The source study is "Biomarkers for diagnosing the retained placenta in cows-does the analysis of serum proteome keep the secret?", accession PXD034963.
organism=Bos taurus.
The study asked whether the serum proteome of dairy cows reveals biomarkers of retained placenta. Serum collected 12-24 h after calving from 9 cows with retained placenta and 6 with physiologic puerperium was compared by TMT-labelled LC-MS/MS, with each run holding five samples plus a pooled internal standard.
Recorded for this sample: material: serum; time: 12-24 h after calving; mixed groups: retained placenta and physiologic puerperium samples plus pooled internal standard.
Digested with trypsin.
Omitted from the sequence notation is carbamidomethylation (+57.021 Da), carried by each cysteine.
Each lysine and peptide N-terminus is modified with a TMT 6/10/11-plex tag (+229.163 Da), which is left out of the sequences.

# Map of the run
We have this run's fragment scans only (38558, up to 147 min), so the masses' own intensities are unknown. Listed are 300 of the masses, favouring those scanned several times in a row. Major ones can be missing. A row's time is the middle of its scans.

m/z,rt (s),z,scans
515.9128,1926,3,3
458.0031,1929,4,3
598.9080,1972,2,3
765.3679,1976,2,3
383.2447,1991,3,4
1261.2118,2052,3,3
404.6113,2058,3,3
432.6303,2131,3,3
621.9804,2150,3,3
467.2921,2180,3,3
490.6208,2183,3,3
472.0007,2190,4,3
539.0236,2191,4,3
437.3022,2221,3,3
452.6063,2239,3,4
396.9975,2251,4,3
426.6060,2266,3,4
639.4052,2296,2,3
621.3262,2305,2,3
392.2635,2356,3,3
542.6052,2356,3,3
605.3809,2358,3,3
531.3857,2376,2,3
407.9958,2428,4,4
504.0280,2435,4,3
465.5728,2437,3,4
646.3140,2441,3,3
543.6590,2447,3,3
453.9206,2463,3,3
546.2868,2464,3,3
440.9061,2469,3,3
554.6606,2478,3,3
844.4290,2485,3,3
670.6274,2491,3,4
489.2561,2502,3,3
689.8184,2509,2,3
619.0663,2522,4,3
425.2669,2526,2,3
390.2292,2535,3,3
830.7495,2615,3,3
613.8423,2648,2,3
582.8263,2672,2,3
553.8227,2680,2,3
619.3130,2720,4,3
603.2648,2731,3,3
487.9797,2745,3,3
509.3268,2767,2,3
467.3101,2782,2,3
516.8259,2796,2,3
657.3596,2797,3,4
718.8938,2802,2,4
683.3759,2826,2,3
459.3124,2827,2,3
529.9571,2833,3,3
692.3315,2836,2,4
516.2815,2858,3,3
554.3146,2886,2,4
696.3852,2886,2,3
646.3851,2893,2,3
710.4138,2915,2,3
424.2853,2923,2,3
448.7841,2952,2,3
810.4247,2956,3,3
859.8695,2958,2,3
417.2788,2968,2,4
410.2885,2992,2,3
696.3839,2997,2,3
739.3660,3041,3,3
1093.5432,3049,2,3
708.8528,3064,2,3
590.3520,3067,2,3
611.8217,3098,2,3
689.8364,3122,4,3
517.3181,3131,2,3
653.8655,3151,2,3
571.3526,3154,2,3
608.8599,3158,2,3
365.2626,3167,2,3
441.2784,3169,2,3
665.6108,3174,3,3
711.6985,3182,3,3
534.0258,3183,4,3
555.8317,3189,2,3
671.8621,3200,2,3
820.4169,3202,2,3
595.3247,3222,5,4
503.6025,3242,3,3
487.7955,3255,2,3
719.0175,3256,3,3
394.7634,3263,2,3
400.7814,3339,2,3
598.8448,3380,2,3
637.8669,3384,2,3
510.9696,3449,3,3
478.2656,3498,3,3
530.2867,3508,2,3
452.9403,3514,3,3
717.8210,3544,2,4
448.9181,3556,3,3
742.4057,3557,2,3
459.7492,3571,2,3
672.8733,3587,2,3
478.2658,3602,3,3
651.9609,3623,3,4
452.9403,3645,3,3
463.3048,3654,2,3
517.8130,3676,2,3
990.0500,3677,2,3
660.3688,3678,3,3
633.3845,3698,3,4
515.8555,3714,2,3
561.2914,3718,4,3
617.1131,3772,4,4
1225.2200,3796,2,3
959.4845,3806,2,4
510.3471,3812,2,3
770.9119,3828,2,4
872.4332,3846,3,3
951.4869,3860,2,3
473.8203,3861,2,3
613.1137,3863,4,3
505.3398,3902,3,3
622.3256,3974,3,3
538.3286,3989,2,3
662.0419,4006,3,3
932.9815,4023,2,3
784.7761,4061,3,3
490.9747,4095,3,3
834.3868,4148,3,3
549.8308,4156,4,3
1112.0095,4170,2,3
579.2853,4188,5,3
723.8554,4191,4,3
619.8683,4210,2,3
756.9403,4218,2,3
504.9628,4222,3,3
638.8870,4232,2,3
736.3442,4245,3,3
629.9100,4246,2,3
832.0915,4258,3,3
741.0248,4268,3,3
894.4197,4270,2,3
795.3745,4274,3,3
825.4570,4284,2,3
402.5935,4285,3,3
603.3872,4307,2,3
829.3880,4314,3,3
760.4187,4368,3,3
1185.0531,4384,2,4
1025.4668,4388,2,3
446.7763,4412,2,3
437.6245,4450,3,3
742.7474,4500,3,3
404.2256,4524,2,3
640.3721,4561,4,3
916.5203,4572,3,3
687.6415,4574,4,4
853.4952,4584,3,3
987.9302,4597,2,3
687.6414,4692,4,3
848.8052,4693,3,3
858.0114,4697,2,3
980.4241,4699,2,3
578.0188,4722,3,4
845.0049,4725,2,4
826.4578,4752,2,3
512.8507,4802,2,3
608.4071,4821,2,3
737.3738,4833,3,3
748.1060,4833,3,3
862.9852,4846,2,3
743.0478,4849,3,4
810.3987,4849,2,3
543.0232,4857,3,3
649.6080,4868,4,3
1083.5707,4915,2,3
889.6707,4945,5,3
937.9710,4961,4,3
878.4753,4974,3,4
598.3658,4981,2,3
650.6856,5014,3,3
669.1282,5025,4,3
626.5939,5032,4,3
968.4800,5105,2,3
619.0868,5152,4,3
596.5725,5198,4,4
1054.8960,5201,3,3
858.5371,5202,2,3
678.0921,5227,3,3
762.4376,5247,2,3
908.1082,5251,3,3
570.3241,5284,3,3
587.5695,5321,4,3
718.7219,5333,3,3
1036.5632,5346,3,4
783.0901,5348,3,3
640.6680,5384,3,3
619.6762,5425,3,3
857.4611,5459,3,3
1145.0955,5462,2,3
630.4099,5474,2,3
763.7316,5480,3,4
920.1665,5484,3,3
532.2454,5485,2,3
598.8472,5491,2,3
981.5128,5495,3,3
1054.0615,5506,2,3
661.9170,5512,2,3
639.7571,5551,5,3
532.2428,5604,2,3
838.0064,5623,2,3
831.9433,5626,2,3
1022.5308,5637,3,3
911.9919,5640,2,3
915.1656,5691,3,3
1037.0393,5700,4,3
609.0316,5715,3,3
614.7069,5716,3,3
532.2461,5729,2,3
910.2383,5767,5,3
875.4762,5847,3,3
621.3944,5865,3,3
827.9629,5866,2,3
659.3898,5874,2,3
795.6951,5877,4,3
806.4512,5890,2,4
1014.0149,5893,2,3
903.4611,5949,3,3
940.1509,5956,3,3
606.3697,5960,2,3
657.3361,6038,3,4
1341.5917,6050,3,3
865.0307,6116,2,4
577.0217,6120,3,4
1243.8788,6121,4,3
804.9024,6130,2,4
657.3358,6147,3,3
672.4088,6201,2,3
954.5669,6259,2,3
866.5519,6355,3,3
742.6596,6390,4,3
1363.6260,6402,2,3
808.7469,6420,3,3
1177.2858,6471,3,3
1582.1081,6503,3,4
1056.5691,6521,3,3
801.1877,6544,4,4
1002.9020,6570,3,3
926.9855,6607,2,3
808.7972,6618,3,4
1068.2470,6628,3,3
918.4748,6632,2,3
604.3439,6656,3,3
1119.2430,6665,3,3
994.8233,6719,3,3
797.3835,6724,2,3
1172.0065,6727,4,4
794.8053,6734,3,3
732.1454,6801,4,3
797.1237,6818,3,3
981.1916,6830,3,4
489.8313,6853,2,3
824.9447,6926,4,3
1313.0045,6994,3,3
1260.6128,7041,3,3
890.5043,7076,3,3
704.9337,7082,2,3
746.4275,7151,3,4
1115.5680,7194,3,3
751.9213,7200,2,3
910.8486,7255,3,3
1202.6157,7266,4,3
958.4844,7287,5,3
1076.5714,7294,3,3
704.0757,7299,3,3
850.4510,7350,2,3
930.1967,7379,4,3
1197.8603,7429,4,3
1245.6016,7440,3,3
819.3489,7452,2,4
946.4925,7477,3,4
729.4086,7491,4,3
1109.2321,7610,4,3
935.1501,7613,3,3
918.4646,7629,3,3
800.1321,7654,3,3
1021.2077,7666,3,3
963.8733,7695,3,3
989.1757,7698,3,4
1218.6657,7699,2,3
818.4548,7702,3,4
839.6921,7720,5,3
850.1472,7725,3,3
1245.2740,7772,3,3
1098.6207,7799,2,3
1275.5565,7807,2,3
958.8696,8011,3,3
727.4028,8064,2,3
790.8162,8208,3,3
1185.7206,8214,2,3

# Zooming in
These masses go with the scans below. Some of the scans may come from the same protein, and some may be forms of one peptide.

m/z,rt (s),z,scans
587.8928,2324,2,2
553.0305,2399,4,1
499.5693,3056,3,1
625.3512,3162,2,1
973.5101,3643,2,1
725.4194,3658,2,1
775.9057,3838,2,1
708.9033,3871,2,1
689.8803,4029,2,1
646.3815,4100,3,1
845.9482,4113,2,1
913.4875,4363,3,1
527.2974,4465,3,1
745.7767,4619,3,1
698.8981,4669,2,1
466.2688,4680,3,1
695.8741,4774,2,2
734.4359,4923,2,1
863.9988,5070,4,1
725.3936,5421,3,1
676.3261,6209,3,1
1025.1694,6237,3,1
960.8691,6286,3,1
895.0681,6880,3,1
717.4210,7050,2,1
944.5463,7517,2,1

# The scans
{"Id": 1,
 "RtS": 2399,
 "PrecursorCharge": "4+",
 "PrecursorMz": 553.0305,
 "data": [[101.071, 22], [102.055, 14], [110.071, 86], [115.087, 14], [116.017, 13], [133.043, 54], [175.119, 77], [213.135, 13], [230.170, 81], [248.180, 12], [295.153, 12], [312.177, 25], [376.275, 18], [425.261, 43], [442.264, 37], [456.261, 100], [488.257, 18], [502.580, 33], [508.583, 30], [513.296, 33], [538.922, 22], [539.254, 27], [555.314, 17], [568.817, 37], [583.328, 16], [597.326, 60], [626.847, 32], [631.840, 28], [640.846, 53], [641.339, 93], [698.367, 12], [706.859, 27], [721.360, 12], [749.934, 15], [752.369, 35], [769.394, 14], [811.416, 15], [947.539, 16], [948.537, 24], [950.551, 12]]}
Suggested sequence: EEARPVPQGSCQSELHR (very strong)
Annotation: y_1 = 175.119, y_2 = 312.177, y_3 = 425.261, y_3++ = 213.135, y_5 = 641.339, y_6 = 769.394, b_2 = 488.257, b_6++ = 456.261, b_8++ = 568.817, b_9++ = 597.326, b_10++ = 640.846, y_2-NH3 = 295.153, y_6-NH3 = 752.369, b_4-NH3 = 698.367, b_10-H2O++ = 631.840, Q immonium = 101.071, E immonium = 102.055, H immonium = 110.071, C(cam) immonium = 133.043, intact tag = 230.170

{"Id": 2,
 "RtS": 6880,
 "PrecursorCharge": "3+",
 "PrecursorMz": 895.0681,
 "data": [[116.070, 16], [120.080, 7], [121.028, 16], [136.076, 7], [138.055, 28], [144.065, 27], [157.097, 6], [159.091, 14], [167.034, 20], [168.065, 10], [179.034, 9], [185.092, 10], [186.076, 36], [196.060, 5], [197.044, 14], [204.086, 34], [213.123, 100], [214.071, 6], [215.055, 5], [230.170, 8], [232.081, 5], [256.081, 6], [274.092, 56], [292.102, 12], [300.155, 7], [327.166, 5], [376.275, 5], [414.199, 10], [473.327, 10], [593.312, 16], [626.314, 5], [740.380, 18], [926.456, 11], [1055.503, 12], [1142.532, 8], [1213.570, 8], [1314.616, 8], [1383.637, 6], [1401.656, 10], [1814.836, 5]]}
Suggested sequence: unassigned

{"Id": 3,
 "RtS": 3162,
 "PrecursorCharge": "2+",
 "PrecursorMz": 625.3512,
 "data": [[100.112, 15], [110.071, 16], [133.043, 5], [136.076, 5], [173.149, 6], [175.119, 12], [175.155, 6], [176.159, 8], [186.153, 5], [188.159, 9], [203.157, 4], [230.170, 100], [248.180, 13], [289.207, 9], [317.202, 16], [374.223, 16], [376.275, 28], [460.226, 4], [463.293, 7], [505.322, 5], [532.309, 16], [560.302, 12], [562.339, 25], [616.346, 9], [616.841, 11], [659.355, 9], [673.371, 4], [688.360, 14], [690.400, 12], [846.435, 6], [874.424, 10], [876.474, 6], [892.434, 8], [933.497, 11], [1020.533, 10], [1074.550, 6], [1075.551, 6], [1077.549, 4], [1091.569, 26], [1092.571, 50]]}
Suggested sequence: SGWQGEK (very strong)
Annotation: y_1 = 376.275, y_2 = 505.322, y_3 = 562.339, y_4 = 690.400, y_5 = 876.474, y_6 = 933.497, b_1 = 317.202, b_2 = 374.223, b_3 = 560.302, b_4 = 688.360, b_6 = 874.424, y_4-NH3 = 673.371, a_1 = 289.207, a_3 = 532.309, a_6 = 846.435, prec-H2O++ = 616.346, prec-NH3++ = 616.841, intact tag = 230.170

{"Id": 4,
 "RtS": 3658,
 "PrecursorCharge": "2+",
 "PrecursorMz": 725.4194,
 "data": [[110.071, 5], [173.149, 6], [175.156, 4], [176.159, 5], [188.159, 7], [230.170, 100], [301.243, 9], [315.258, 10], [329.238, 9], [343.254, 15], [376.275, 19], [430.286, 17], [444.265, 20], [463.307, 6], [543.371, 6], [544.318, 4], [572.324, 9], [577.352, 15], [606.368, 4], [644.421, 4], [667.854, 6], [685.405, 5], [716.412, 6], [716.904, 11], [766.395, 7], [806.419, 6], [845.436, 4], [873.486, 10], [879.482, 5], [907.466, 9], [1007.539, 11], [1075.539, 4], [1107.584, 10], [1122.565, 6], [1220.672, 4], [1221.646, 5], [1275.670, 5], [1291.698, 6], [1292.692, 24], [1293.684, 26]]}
Suggested sequence: LSITNDNSK (moderate)
Annotation: y_1 = 376.275, y_2 = 463.307, y_3 = 577.352, y_5 = 806.419, y_6 = 907.466, y_8 = 1107.584, b_1 = 343.254, b_2 = 430.286, b_3 = 543.371, b_4 = 644.421, b_6 = 873.486, a_1 = 315.258, prec-H2O++ = 716.412, prec-NH3++ = 716.904, intact tag = 230.170

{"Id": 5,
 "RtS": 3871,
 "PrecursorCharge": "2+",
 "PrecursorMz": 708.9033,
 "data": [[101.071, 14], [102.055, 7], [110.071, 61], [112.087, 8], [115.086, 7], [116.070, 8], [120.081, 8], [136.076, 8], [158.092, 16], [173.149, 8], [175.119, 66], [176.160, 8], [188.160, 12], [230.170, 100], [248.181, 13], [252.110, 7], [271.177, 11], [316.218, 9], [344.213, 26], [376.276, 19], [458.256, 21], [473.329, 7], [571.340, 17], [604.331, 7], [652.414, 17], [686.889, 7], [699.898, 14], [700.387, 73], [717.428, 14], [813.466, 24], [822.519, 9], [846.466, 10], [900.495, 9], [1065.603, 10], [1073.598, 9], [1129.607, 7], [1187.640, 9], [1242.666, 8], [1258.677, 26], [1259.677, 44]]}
Suggested sequence: NNLELSTQLR (very strong)
Annotation: y_1 = 175.119, y_6 = 717.428, y_7 = 846.466, y_9 = 1073.598, b_1 = 344.213, b_2 = 458.256, b_3 = 571.340, b_4 = 700.387, b_5 = 813.466, b_6 = 900.495, b_8 = 1129.607, y_1-NH3 = 158.092, y_2-NH3 = 271.177, a_1 = 316.218, prec-H2O++ = 699.898, Q immonium = 101.071, E immonium = 102.055, R-NH3 immonium = 112.087, intact tag = 230.170

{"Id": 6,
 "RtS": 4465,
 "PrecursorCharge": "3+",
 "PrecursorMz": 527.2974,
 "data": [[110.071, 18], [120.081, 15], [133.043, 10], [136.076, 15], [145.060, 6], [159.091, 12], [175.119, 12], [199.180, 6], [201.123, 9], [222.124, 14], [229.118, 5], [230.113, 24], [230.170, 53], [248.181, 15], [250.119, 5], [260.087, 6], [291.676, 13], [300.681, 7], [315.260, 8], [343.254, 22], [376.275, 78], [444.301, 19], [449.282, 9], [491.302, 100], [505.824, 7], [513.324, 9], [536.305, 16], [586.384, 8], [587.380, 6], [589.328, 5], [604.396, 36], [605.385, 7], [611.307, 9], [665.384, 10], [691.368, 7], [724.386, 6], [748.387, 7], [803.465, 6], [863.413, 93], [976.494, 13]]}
Suggested sequence: ITCSGDLLDK (very strong)
Annotation: y_1 = 376.275, y_2 = 491.302, b_1 = 343.254, b_2 = 444.301, b_4 = 691.368, b_5 = 748.387, b_6 = 863.413, b_7 = 976.494, a_1 = 315.260, int(SG) = 145.060, int(DL-CO) = 201.123, int(DL) = 229.118, int(SGD) = 260.087, C(cam) immonium = 133.043, intact tag = 230.170

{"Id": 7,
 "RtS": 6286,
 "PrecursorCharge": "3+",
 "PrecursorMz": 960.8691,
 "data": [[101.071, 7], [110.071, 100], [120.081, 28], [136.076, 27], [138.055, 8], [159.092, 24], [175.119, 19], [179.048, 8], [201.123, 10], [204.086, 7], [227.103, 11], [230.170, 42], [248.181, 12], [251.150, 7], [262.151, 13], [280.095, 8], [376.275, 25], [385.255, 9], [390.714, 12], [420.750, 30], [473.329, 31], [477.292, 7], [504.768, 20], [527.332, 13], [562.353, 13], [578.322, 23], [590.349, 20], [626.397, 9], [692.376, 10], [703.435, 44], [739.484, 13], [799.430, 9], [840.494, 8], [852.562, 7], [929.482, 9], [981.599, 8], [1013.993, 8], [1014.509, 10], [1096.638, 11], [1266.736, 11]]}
Suggested sequence: FGGVLHLSDLDNDGLDEIIVAAPLR at M+2 (strong)
Annotation: y_1 = 175.119, y_3 = 385.255, y_5 = 527.332, y_6 = 626.397, y_7 = 739.484, y_8 = 852.562, y_9 = 981.599, y_10 = 1096.638, y_12 = 1266.736, b_4 = 590.349, b_5 = 703.435, b_6 = 840.494, b_6++ = 420.750, b_7++ = 477.292, b_9++ = 578.322, b_11++ = 692.376, b_17++ = 1013.993, a_4 = 562.353, int(LS) = 201.123, int(LH) = 251.150, H immonium = 110.071, F immonium = 120.081, intact tag = 230.170

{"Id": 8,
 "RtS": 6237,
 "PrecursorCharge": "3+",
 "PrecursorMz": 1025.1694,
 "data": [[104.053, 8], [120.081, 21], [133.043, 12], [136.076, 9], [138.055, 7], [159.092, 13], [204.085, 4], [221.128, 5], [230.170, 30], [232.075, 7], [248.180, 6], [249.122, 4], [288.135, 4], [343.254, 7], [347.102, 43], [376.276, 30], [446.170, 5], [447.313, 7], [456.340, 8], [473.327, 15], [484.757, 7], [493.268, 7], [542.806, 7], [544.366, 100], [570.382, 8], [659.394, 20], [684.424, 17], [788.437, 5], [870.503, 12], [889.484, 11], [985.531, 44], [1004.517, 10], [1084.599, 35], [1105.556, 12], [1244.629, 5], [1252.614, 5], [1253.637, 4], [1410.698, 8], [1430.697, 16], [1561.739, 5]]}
Suggested sequence: no reliable match
A peptide near this m/z would explain some peaks: LLNNWDVCADMVGTFTDTEDPAK, 3+, precursor 1024.17. Ions: y_1 = 376.276, y_2 = 447.313, b_2 = 456.340, y_3 = 544.366, b_3 = 570.382, y_4 = 659.394, b_4 = 684.424, y_5 = 788.437, b_5 = 870.503, y_6 = 889.484, b_6 = 985.531, y_7 = 1004.517, b_7 = 1084.599, y_8 = 1105.556, b_8 = 1244.629, y_11 = 1410.698, b_10 = 1430.697, b_11 = 1561.739

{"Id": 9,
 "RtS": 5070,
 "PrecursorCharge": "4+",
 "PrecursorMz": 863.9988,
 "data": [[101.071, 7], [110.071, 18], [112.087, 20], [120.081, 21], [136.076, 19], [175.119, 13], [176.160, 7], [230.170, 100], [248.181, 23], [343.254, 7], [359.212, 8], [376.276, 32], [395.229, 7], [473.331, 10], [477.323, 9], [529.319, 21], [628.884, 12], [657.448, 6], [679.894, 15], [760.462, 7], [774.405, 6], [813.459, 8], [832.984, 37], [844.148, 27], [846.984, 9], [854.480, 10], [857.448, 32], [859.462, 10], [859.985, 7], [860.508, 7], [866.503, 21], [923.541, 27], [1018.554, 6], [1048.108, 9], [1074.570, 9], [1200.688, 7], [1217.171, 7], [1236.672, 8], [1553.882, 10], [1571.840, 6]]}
Suggested sequence: EAVMNINKPGSLFKPTN(deam)GFLETK (strong)
Annotation: y_1 = 376.276, y_2 = 477.323, y_6 = 923.541, y_9 = 1236.672, y_15++ = 1048.108, b_1 = 359.212, b_3 = 529.319, b_5 = 774.405, b_8++ = 679.894, b_17+++ = 844.148, F immonium = 120.081, intact tag = 230.170

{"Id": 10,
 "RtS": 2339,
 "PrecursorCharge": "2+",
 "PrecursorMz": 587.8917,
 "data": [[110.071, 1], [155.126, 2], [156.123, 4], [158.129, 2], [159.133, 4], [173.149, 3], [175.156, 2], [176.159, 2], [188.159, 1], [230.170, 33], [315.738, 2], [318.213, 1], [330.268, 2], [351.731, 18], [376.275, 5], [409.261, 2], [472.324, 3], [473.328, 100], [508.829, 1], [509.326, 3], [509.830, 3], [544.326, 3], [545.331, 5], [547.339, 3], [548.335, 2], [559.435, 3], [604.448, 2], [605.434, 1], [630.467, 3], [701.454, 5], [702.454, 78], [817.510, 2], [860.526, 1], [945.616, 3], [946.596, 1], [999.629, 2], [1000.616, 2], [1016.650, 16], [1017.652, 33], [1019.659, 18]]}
Suggested sequence: none found

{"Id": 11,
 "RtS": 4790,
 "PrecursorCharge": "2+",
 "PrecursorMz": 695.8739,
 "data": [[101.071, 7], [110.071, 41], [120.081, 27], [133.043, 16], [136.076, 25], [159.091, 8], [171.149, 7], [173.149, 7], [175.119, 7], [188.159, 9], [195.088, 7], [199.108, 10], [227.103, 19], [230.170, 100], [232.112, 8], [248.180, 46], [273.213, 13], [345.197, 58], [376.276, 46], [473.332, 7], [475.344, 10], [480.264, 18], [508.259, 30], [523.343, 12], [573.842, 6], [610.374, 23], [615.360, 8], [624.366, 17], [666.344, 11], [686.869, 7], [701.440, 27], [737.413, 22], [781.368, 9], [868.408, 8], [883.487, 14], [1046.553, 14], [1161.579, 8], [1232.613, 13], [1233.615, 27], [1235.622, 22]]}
Suggested sequence: DYWSSFK (very strong)
Annotation: y_1 = 376.276, y_2 = 523.343, y_3 = 610.374, y_5 = 883.487, y_6 = 1046.553, b_1 = 345.197, b_2 = 508.259, b_4 = 781.368, b_5 = 868.408, a_2 = 480.264, a_3 = 666.344, prec-H2O++ = 686.869, F immonium = 120.081, Y immonium = 136.076, W immonium = 159.091, intact tag = 230.170

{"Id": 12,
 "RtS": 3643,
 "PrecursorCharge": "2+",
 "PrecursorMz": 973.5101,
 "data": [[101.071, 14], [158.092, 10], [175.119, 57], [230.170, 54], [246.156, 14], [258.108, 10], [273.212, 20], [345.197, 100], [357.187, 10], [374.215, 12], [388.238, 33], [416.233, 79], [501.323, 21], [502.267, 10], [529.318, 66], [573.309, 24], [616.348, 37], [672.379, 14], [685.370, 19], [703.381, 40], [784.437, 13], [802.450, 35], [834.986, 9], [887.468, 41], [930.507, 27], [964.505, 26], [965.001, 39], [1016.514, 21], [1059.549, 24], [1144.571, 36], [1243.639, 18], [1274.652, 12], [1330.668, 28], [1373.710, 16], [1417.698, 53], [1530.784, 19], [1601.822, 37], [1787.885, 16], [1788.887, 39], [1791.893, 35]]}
Suggested sequence: DALSSVQESQVAQQAR (very strong)
Annotation: y_1 = 175.119, y_2 = 246.156, y_3 = 374.215, y_4 = 502.267, y_5 = 573.309, y_6 = 672.379, y_8 = 887.468, y_9 = 1016.514, y_10 = 1144.571, y_11 = 1243.639, y_12 = 1330.668, y_13 = 1417.698, y_14 = 1530.784, y_15 = 1601.822, b_1 = 345.197, b_2 = 416.233, b_3 = 529.318, b_4 = 616.348, b_5 = 703.381, b_6 = 802.450, b_7 = 930.507, b_8 = 1059.549, b_10 = 1274.652, b_11 = 1373.710, y_1-NH3 = 158.092, y_3-NH3 = 357.187, b_5-H2O = 685.370, b_6-H2O = 784.437, a_2 = 388.238, a_3 = 501.323, prec-H2O++ = 964.505, prec-NH3++ = 965.001, int(QE) = 258.108, Q immonium = 101.071, intact tag = 230.170

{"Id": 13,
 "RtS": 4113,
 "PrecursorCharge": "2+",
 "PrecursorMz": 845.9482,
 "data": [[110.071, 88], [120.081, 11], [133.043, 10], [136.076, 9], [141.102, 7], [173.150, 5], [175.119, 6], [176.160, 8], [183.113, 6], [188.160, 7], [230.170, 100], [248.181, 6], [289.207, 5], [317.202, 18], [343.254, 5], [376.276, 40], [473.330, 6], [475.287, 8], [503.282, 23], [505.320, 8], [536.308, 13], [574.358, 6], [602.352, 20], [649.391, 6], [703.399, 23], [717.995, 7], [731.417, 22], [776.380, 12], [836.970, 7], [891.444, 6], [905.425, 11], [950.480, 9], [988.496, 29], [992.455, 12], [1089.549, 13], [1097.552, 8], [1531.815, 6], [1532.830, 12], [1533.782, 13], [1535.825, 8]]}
Suggested sequence: SWVTPCPEEK (very strong)
Annotation: y_1 = 376.276, y_2 = 505.320, y_4 = 731.417, y_5 = 891.444, y_6 = 988.496, y_7 = 1089.549, b_1 = 317.202, b_2 = 503.282, b_3 = 602.352, b_4 = 703.399, a_1 = 289.207, a_2 = 475.287, a_3 = 574.358, C(cam) immonium = 133.043, intact tag = 230.170

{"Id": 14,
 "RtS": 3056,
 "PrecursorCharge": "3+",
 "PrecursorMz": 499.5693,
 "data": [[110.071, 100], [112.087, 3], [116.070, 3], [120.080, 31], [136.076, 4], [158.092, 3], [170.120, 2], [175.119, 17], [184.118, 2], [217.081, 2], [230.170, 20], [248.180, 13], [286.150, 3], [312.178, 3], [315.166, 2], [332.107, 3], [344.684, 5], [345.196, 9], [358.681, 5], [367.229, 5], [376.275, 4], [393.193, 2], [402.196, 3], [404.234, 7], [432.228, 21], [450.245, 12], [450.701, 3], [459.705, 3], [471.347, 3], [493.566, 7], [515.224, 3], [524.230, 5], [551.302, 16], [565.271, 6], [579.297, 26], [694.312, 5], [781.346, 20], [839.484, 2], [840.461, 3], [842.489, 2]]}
Suggested sequence: DSFHSEDFQR (very strong)
Annotation: y_1 = 175.119, y_3 = 450.245, y_4 = 565.271, y_5 = 694.312, y_6 = 781.346, y_7++ = 459.705, b_1 = 345.196, b_2 = 432.228, b_3 = 579.297, b_4++ = 358.681, b_5++ = 402.196, b_7++ = 524.230, y_1-NH3 = 158.092, y_2-NH3 = 286.150, y_7-H2O++ = 450.701, b_5-H2O++ = 393.193, b_7-H2O++ = 515.224, a_2 = 404.234, a_3 = 551.302, prec-H2O+++ = 493.566, int(SE) = 217.081, int(SED) = 332.107, H immonium = 110.071, R-NH3 immonium = 112.087, F immonium = 120.080, intact tag = 230.170

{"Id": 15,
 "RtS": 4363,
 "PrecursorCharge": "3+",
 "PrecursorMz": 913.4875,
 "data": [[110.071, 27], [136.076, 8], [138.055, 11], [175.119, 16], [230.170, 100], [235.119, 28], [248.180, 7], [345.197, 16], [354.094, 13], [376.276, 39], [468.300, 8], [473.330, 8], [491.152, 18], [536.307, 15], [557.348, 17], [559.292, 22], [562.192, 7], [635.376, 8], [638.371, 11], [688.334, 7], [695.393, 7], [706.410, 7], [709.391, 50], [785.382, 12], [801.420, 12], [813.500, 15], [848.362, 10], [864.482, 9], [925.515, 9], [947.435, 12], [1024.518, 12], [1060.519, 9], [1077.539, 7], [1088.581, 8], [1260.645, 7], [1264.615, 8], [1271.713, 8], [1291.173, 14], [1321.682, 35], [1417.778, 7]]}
Suggested sequence: DVDECVLKPSICGTAVCK (very strong)
Annotation: y_1 = 376.276, y_2 = 536.307, y_3 = 635.376, y_4 = 706.410, y_6 = 864.482, y_7 = 1024.518, y_10 = 1321.682, b_1 = 345.197, b_3 = 559.292, b_4 = 688.334, b_5 = 848.362, b_6 = 947.435, b_7 = 1060.519, b_8 = 1417.778, b_8++ = 709.391, intact tag = 230.170

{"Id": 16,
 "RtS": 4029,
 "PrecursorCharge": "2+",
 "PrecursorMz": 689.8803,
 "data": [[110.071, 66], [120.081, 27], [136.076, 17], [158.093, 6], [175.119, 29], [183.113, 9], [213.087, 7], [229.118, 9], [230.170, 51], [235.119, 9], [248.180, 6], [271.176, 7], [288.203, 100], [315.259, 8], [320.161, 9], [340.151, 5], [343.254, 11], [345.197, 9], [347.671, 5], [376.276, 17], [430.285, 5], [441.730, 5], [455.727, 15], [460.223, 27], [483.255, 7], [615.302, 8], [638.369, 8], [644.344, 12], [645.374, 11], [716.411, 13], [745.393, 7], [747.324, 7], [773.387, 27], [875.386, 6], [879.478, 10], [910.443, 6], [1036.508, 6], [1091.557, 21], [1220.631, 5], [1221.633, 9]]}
Suggested sequence: LSTNAYPDLR (very strong)
Annotation: y_1 = 175.119, y_2 = 288.203, y_9 = 1036.508, b_1 = 343.254, b_2 = 430.285, b_4 = 645.374, b_5 = 716.411, b_6 = 879.478, b_8 = 1091.557, y_1-NH3 = 158.093, y_2-NH3 = 271.176, y_4-NH3 = 483.255, a_1 = 315.259, int(PD) = 213.087, int(DL) = 229.118, Y immonium = 136.076, intact tag = 230.170

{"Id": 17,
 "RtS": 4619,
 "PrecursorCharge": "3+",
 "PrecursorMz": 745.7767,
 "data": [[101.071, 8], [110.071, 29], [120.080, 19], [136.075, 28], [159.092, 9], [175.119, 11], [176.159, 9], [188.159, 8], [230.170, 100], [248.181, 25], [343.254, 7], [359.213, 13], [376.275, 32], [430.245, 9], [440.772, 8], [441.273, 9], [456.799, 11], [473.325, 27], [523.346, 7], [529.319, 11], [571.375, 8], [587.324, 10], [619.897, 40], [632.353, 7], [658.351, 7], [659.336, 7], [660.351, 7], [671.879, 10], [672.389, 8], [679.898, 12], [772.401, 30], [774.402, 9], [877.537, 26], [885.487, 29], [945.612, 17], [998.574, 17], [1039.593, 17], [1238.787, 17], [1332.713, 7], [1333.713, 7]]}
Against scan 9, the neutral mass is about 1217.66 Da lighter. Recurring here: scan 9's b_1, b_3, b_5, b_8++ and y_1.
Suggested sequence: EAVMNINKPGSLFK (very strong)
Annotation: y_1 = 376.275, y_2 = 523.346, y_6 = 877.537, b_1 = 359.213, b_2 = 430.245, b_3 = 529.319, b_5 = 774.402, b_8++ = 679.898, F immonium = 120.080, intact tag = 230.170

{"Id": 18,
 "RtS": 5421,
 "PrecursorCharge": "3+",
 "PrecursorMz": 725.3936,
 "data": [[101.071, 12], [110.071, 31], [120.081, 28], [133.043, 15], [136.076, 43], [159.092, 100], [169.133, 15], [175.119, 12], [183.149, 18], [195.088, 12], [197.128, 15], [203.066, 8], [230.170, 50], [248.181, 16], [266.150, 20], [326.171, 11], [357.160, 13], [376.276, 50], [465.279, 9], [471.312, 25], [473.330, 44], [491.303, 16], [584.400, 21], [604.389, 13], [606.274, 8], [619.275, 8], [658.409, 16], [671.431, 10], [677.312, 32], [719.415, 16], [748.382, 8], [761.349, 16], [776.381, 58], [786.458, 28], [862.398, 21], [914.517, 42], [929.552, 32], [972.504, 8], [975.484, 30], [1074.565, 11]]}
Suggested sequence: SCEAVPVCLPLDLDK (very strong)
Annotation: y_1 = 376.276, y_2 = 491.303, y_3 = 604.389, y_4 = 719.415, y_6 = 929.552, y_6++ = 465.279, b_3 = 606.274, b_4 = 677.312, b_5 = 776.381, b_7 = 972.504, a_5 = 748.382, int(PLD) = 326.171, int(PVC) = 357.160, C(cam) immonium = 133.043, intact tag = 230.170

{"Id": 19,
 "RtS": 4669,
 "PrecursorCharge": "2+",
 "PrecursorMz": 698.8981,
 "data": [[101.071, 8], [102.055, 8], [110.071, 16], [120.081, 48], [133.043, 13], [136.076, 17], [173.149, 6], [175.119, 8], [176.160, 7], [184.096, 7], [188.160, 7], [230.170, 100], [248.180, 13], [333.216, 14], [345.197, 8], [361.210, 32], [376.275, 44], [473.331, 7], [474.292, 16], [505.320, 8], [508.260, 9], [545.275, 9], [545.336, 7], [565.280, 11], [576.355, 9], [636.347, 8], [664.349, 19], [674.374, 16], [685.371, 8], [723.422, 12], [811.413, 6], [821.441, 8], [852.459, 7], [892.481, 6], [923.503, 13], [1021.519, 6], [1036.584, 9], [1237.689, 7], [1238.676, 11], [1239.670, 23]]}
Suggested sequence: MIAEFAEK (very strong)
Annotation: y_1 = 376.275, y_2 = 505.320, y_3 = 576.355, y_4 = 723.422, y_5 = 852.459, y_6 = 923.503, y_7 = 1036.584, b_1 = 361.210, b_2 = 474.292, b_3 = 545.336, b_4 = 674.374, b_5 = 821.441, b_6 = 892.481, b_7 = 1021.519, a_1 = 333.216, E immonium = 102.055, F immonium = 120.081, intact tag = 230.170

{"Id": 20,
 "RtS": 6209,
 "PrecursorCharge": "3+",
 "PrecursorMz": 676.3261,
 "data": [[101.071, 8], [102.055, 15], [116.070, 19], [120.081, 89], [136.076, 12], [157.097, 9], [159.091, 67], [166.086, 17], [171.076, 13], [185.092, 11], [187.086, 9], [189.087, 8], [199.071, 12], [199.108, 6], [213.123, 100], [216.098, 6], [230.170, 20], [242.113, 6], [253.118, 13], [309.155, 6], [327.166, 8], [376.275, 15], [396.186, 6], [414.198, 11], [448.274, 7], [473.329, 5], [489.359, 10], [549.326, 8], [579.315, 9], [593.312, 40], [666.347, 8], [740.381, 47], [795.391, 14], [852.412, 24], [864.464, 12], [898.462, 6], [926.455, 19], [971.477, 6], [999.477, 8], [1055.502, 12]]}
Suggested sequence: FTDFWESATSPTQSPP (strong)
Annotation: y_1 = 116.070, y_2 = 213.123, b_3 = 593.312, b_4 = 740.381, b_5 = 926.455, b_6 = 1055.502, a_5 = 898.462, int(SP-CO) = 157.097, int(TS-H2O) = 171.076, int(SP) = 185.092, int(TS) = 189.087, int(PT) = 199.108, int(QS) = 216.098, int(PTQ-H2O) = 309.155, int(PTQ) = 327.166, int(SPTQ) = 414.198, Q immonium = 101.071, E immonium = 102.055, F immonium = 120.081, W immonium = 159.091, intact tag = 230.170

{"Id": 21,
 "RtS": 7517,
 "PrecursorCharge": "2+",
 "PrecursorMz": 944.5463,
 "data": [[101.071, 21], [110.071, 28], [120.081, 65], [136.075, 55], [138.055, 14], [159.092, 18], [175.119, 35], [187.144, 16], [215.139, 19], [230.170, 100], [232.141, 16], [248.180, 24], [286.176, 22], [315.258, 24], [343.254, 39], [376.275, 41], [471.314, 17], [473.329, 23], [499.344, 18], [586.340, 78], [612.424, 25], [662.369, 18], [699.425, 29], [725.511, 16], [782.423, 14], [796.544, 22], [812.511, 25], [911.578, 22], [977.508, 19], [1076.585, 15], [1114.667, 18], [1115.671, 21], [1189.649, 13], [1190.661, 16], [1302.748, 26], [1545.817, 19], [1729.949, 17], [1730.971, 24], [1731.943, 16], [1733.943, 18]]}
Suggested sequence: LQDILVSVESMVIGR (very strong)
Annotation: y_1 = 175.119, y_2 = 232.141, y_6 = 662.369, y_9 = 977.508, y_10 = 1076.585, y_12 = 1302.748, b_1 = 343.254, b_2 = 471.314, b_3 = 586.340, b_4 = 699.425, b_5 = 812.511, b_6 = 911.578, a_1 = 315.258, int(VSV) = 286.176, Q immonium = 101.071, intact tag = 230.170

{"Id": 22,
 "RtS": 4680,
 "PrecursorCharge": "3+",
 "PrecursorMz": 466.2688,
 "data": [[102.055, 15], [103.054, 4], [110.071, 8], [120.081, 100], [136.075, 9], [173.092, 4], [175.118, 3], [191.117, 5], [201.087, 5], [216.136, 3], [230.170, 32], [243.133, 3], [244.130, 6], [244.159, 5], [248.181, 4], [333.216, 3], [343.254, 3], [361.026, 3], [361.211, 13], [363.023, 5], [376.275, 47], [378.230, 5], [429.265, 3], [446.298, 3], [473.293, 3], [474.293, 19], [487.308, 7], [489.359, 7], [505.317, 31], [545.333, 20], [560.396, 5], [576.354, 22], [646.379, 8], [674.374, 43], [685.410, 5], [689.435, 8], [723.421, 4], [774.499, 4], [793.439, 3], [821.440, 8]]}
Same neutral mass as scan 19, at another charge and at about the same time. Recurring here: scan 19's b_2, b_3, b_4, b_5, y_1, y_2, y_3 and y_4.
Suggested sequence: MIAEFAEK (very strong)
Annotation: y_1 = 376.275, y_2 = 505.317, y_3 = 576.354, y_4 = 723.421, b_1 = 361.211, b_2 = 474.293, b_3 = 545.333, b_4 = 674.374, b_5 = 821.440, y_2-H2O = 487.308, y_2-H2O++ = 244.159, a_1 = 333.216, a_2 = 446.298, a_4 = 646.379, int(AE-CO) = 173.092, int(AE) = 201.087, E immonium = 102.055, F immonium = 120.081, intact tag = 230.170

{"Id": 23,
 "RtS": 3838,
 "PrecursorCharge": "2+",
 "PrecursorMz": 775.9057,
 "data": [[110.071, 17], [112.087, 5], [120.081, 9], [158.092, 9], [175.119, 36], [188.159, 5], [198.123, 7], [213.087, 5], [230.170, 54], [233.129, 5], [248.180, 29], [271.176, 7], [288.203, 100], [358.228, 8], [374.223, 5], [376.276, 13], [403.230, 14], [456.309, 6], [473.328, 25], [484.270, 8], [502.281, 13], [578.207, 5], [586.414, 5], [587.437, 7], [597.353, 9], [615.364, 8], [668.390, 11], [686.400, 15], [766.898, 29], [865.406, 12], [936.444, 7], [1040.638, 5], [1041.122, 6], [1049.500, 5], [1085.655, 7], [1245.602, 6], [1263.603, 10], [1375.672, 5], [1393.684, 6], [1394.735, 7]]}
Suggested sequence: unassigned

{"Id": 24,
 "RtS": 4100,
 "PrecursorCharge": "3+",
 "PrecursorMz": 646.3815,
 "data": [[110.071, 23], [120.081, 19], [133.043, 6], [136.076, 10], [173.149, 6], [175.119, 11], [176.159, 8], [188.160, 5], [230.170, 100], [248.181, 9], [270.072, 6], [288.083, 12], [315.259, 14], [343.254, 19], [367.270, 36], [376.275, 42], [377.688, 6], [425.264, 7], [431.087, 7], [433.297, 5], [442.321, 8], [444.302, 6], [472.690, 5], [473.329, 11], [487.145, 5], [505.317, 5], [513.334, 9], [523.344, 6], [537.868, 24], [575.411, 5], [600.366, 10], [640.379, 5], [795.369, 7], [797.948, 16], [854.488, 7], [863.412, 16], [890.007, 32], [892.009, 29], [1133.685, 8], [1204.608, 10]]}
Compared with scan 6, this peptide measures about 357.25 Da heavier. Recurring here: that scan's b_1, b_2, b_6 and y_1.
Suggested sequence: ITCSGDLLDKK (very strong)
Annotation: y_1 = 376.275, y_2++ = 367.270, y_5++ = 537.868, y_10++ = 797.948, b_1 = 343.254, b_2 = 444.302, b_6 = 863.412, b_9 = 1204.608, a_1 = 315.259, prec-H2O+++ = 640.379, C(cam) immonium = 133.043, intact tag = 230.170

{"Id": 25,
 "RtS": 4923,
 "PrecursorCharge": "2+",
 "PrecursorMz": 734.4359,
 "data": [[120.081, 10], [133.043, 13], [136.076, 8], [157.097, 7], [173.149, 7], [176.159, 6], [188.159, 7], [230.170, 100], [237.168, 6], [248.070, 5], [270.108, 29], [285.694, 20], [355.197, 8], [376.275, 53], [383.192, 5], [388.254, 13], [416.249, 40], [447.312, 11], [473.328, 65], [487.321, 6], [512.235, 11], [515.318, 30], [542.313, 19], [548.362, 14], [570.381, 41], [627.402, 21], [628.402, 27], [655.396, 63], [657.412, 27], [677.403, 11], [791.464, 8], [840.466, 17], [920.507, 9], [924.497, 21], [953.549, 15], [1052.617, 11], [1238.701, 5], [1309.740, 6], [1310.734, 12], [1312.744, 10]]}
Suggested sequence: WVLYETAK (very strong)
Annotation: y_1 = 376.275, y_2 = 447.312, y_3 = 548.362, y_4 = 677.403, y_5 = 840.466, y_6 = 953.549, y_7 = 1052.617, b_1 = 416.249, b_2 = 515.318, b_3 = 628.402, b_4 = 791.464, b_5 = 920.507, a_1 = 388.254, a_2 = 487.321, Y immonium = 136.076, intact tag = 230.170

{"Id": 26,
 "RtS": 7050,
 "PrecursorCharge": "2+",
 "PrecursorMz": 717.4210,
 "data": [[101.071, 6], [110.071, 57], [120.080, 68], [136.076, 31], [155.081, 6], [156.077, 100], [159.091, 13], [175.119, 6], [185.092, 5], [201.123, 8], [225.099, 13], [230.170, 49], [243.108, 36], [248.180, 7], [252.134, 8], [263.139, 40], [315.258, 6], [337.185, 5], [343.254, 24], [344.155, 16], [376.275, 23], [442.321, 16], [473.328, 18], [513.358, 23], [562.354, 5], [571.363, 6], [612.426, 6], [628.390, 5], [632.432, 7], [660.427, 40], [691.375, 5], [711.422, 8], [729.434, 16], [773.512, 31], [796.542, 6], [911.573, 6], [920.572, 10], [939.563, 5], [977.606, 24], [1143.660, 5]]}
Suggested sequence: LVAFLFGITSH (very strong)
Annotation: y_1 = 156.077, y_2 = 243.108, y_3 = 344.155, b_1 = 343.254, b_2 = 442.321, b_3 = 513.358, b_4 = 660.427, b_5 = 773.512, b_6 = 920.572, b_7 = 977.606, y_2-H2O = 225.099, a_1 = 315.258, a_4 = 632.432, H immonium = 110.071, F immonium = 120.080, intact tag = 230.170

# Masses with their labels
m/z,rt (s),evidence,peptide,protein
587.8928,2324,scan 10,unknown,-
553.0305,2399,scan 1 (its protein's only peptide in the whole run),EEARPVPQGSCQSELHR,IGFBP4 (rests on one peptide)
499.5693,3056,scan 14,DSFHSEDFQR,PROS1
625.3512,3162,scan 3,SGWQGEK,PROS1
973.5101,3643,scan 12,DALSSVQESQVAQQAR,APOC3
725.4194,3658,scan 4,LSITNDNSK (uncertain),-
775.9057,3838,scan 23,unknown,-
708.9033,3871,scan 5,NNLELSTQLR,PROS1
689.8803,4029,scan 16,LSTNAYPDLR,PROS1
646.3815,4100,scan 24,ITCSGDLLDKK,Ig-like domain-containing protein (A6QM09)
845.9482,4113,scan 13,SWVTPCPEEK,GPLD1
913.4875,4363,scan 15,DVDECVLKPSICGTAVCK,PROS1
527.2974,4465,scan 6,ITCSGDLLDK,Ig-like domain-containing protein (A6QM09)
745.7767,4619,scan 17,EAVMNINKPGSLFK,PROS1
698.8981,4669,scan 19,MIAEFAEK,ApoN
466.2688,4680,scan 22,MIAEFAEK,ApoN
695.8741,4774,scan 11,DYWSSFK,APOC3
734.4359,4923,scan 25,WVLYETAK,ApoN
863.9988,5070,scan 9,EAVMNINKPGSLFKPTN(deam)GFLETK,PROS1
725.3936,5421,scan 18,SCEAVPVCLPLDLDK,PROS1
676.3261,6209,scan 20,FTDFWESATSPTQSPP,APOC3
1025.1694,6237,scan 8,unknown,-
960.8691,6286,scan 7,FGGVLHLSDLDNDGLDEIIVAAPLR at M+2,GPLD1
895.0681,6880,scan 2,unknown,-
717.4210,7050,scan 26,LVAFLFGITSH,GPLD1
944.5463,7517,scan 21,LQDILVSVESMVIGR,PROS1

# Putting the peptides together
- Scans 3, 5, 9, 14, 15, 16, 17, 18 and 21: 9 peptides of Vitamin K-dependent protein S (PROS1, P07224). These scans cover residues 102-111, 147-153, 201-218, 281-295, 402-424, 546-560, 581-590 and 592-601 of its 675 residues.
- Scans 6 and 24: 2 peptides of Ig-like domain-containing protein (A6QM09). These scans cover residues 39-49 of its 232 residues.
- Scans 7, 13 and 26: 3 peptides of Phosphatidylinositol-glycan-specific phospholipase D (GPLD1, P80109). These scans cover residues 115-125, 717-741 and 776-785 of its 839 residues.
- Scans 11, 12 and 20: 3 peptides of Apolipoprotein C-III (APOC3, P19035). These scans cover residues 45-60, 72-78 and 81-96 of its 96 residues.
- Scans 19, 22 and 25: 2 peptides of Ovarian and testicular apolipoprotein N (ApoN, Q68RU0). These scans cover residues 164-179 of its 259 residues.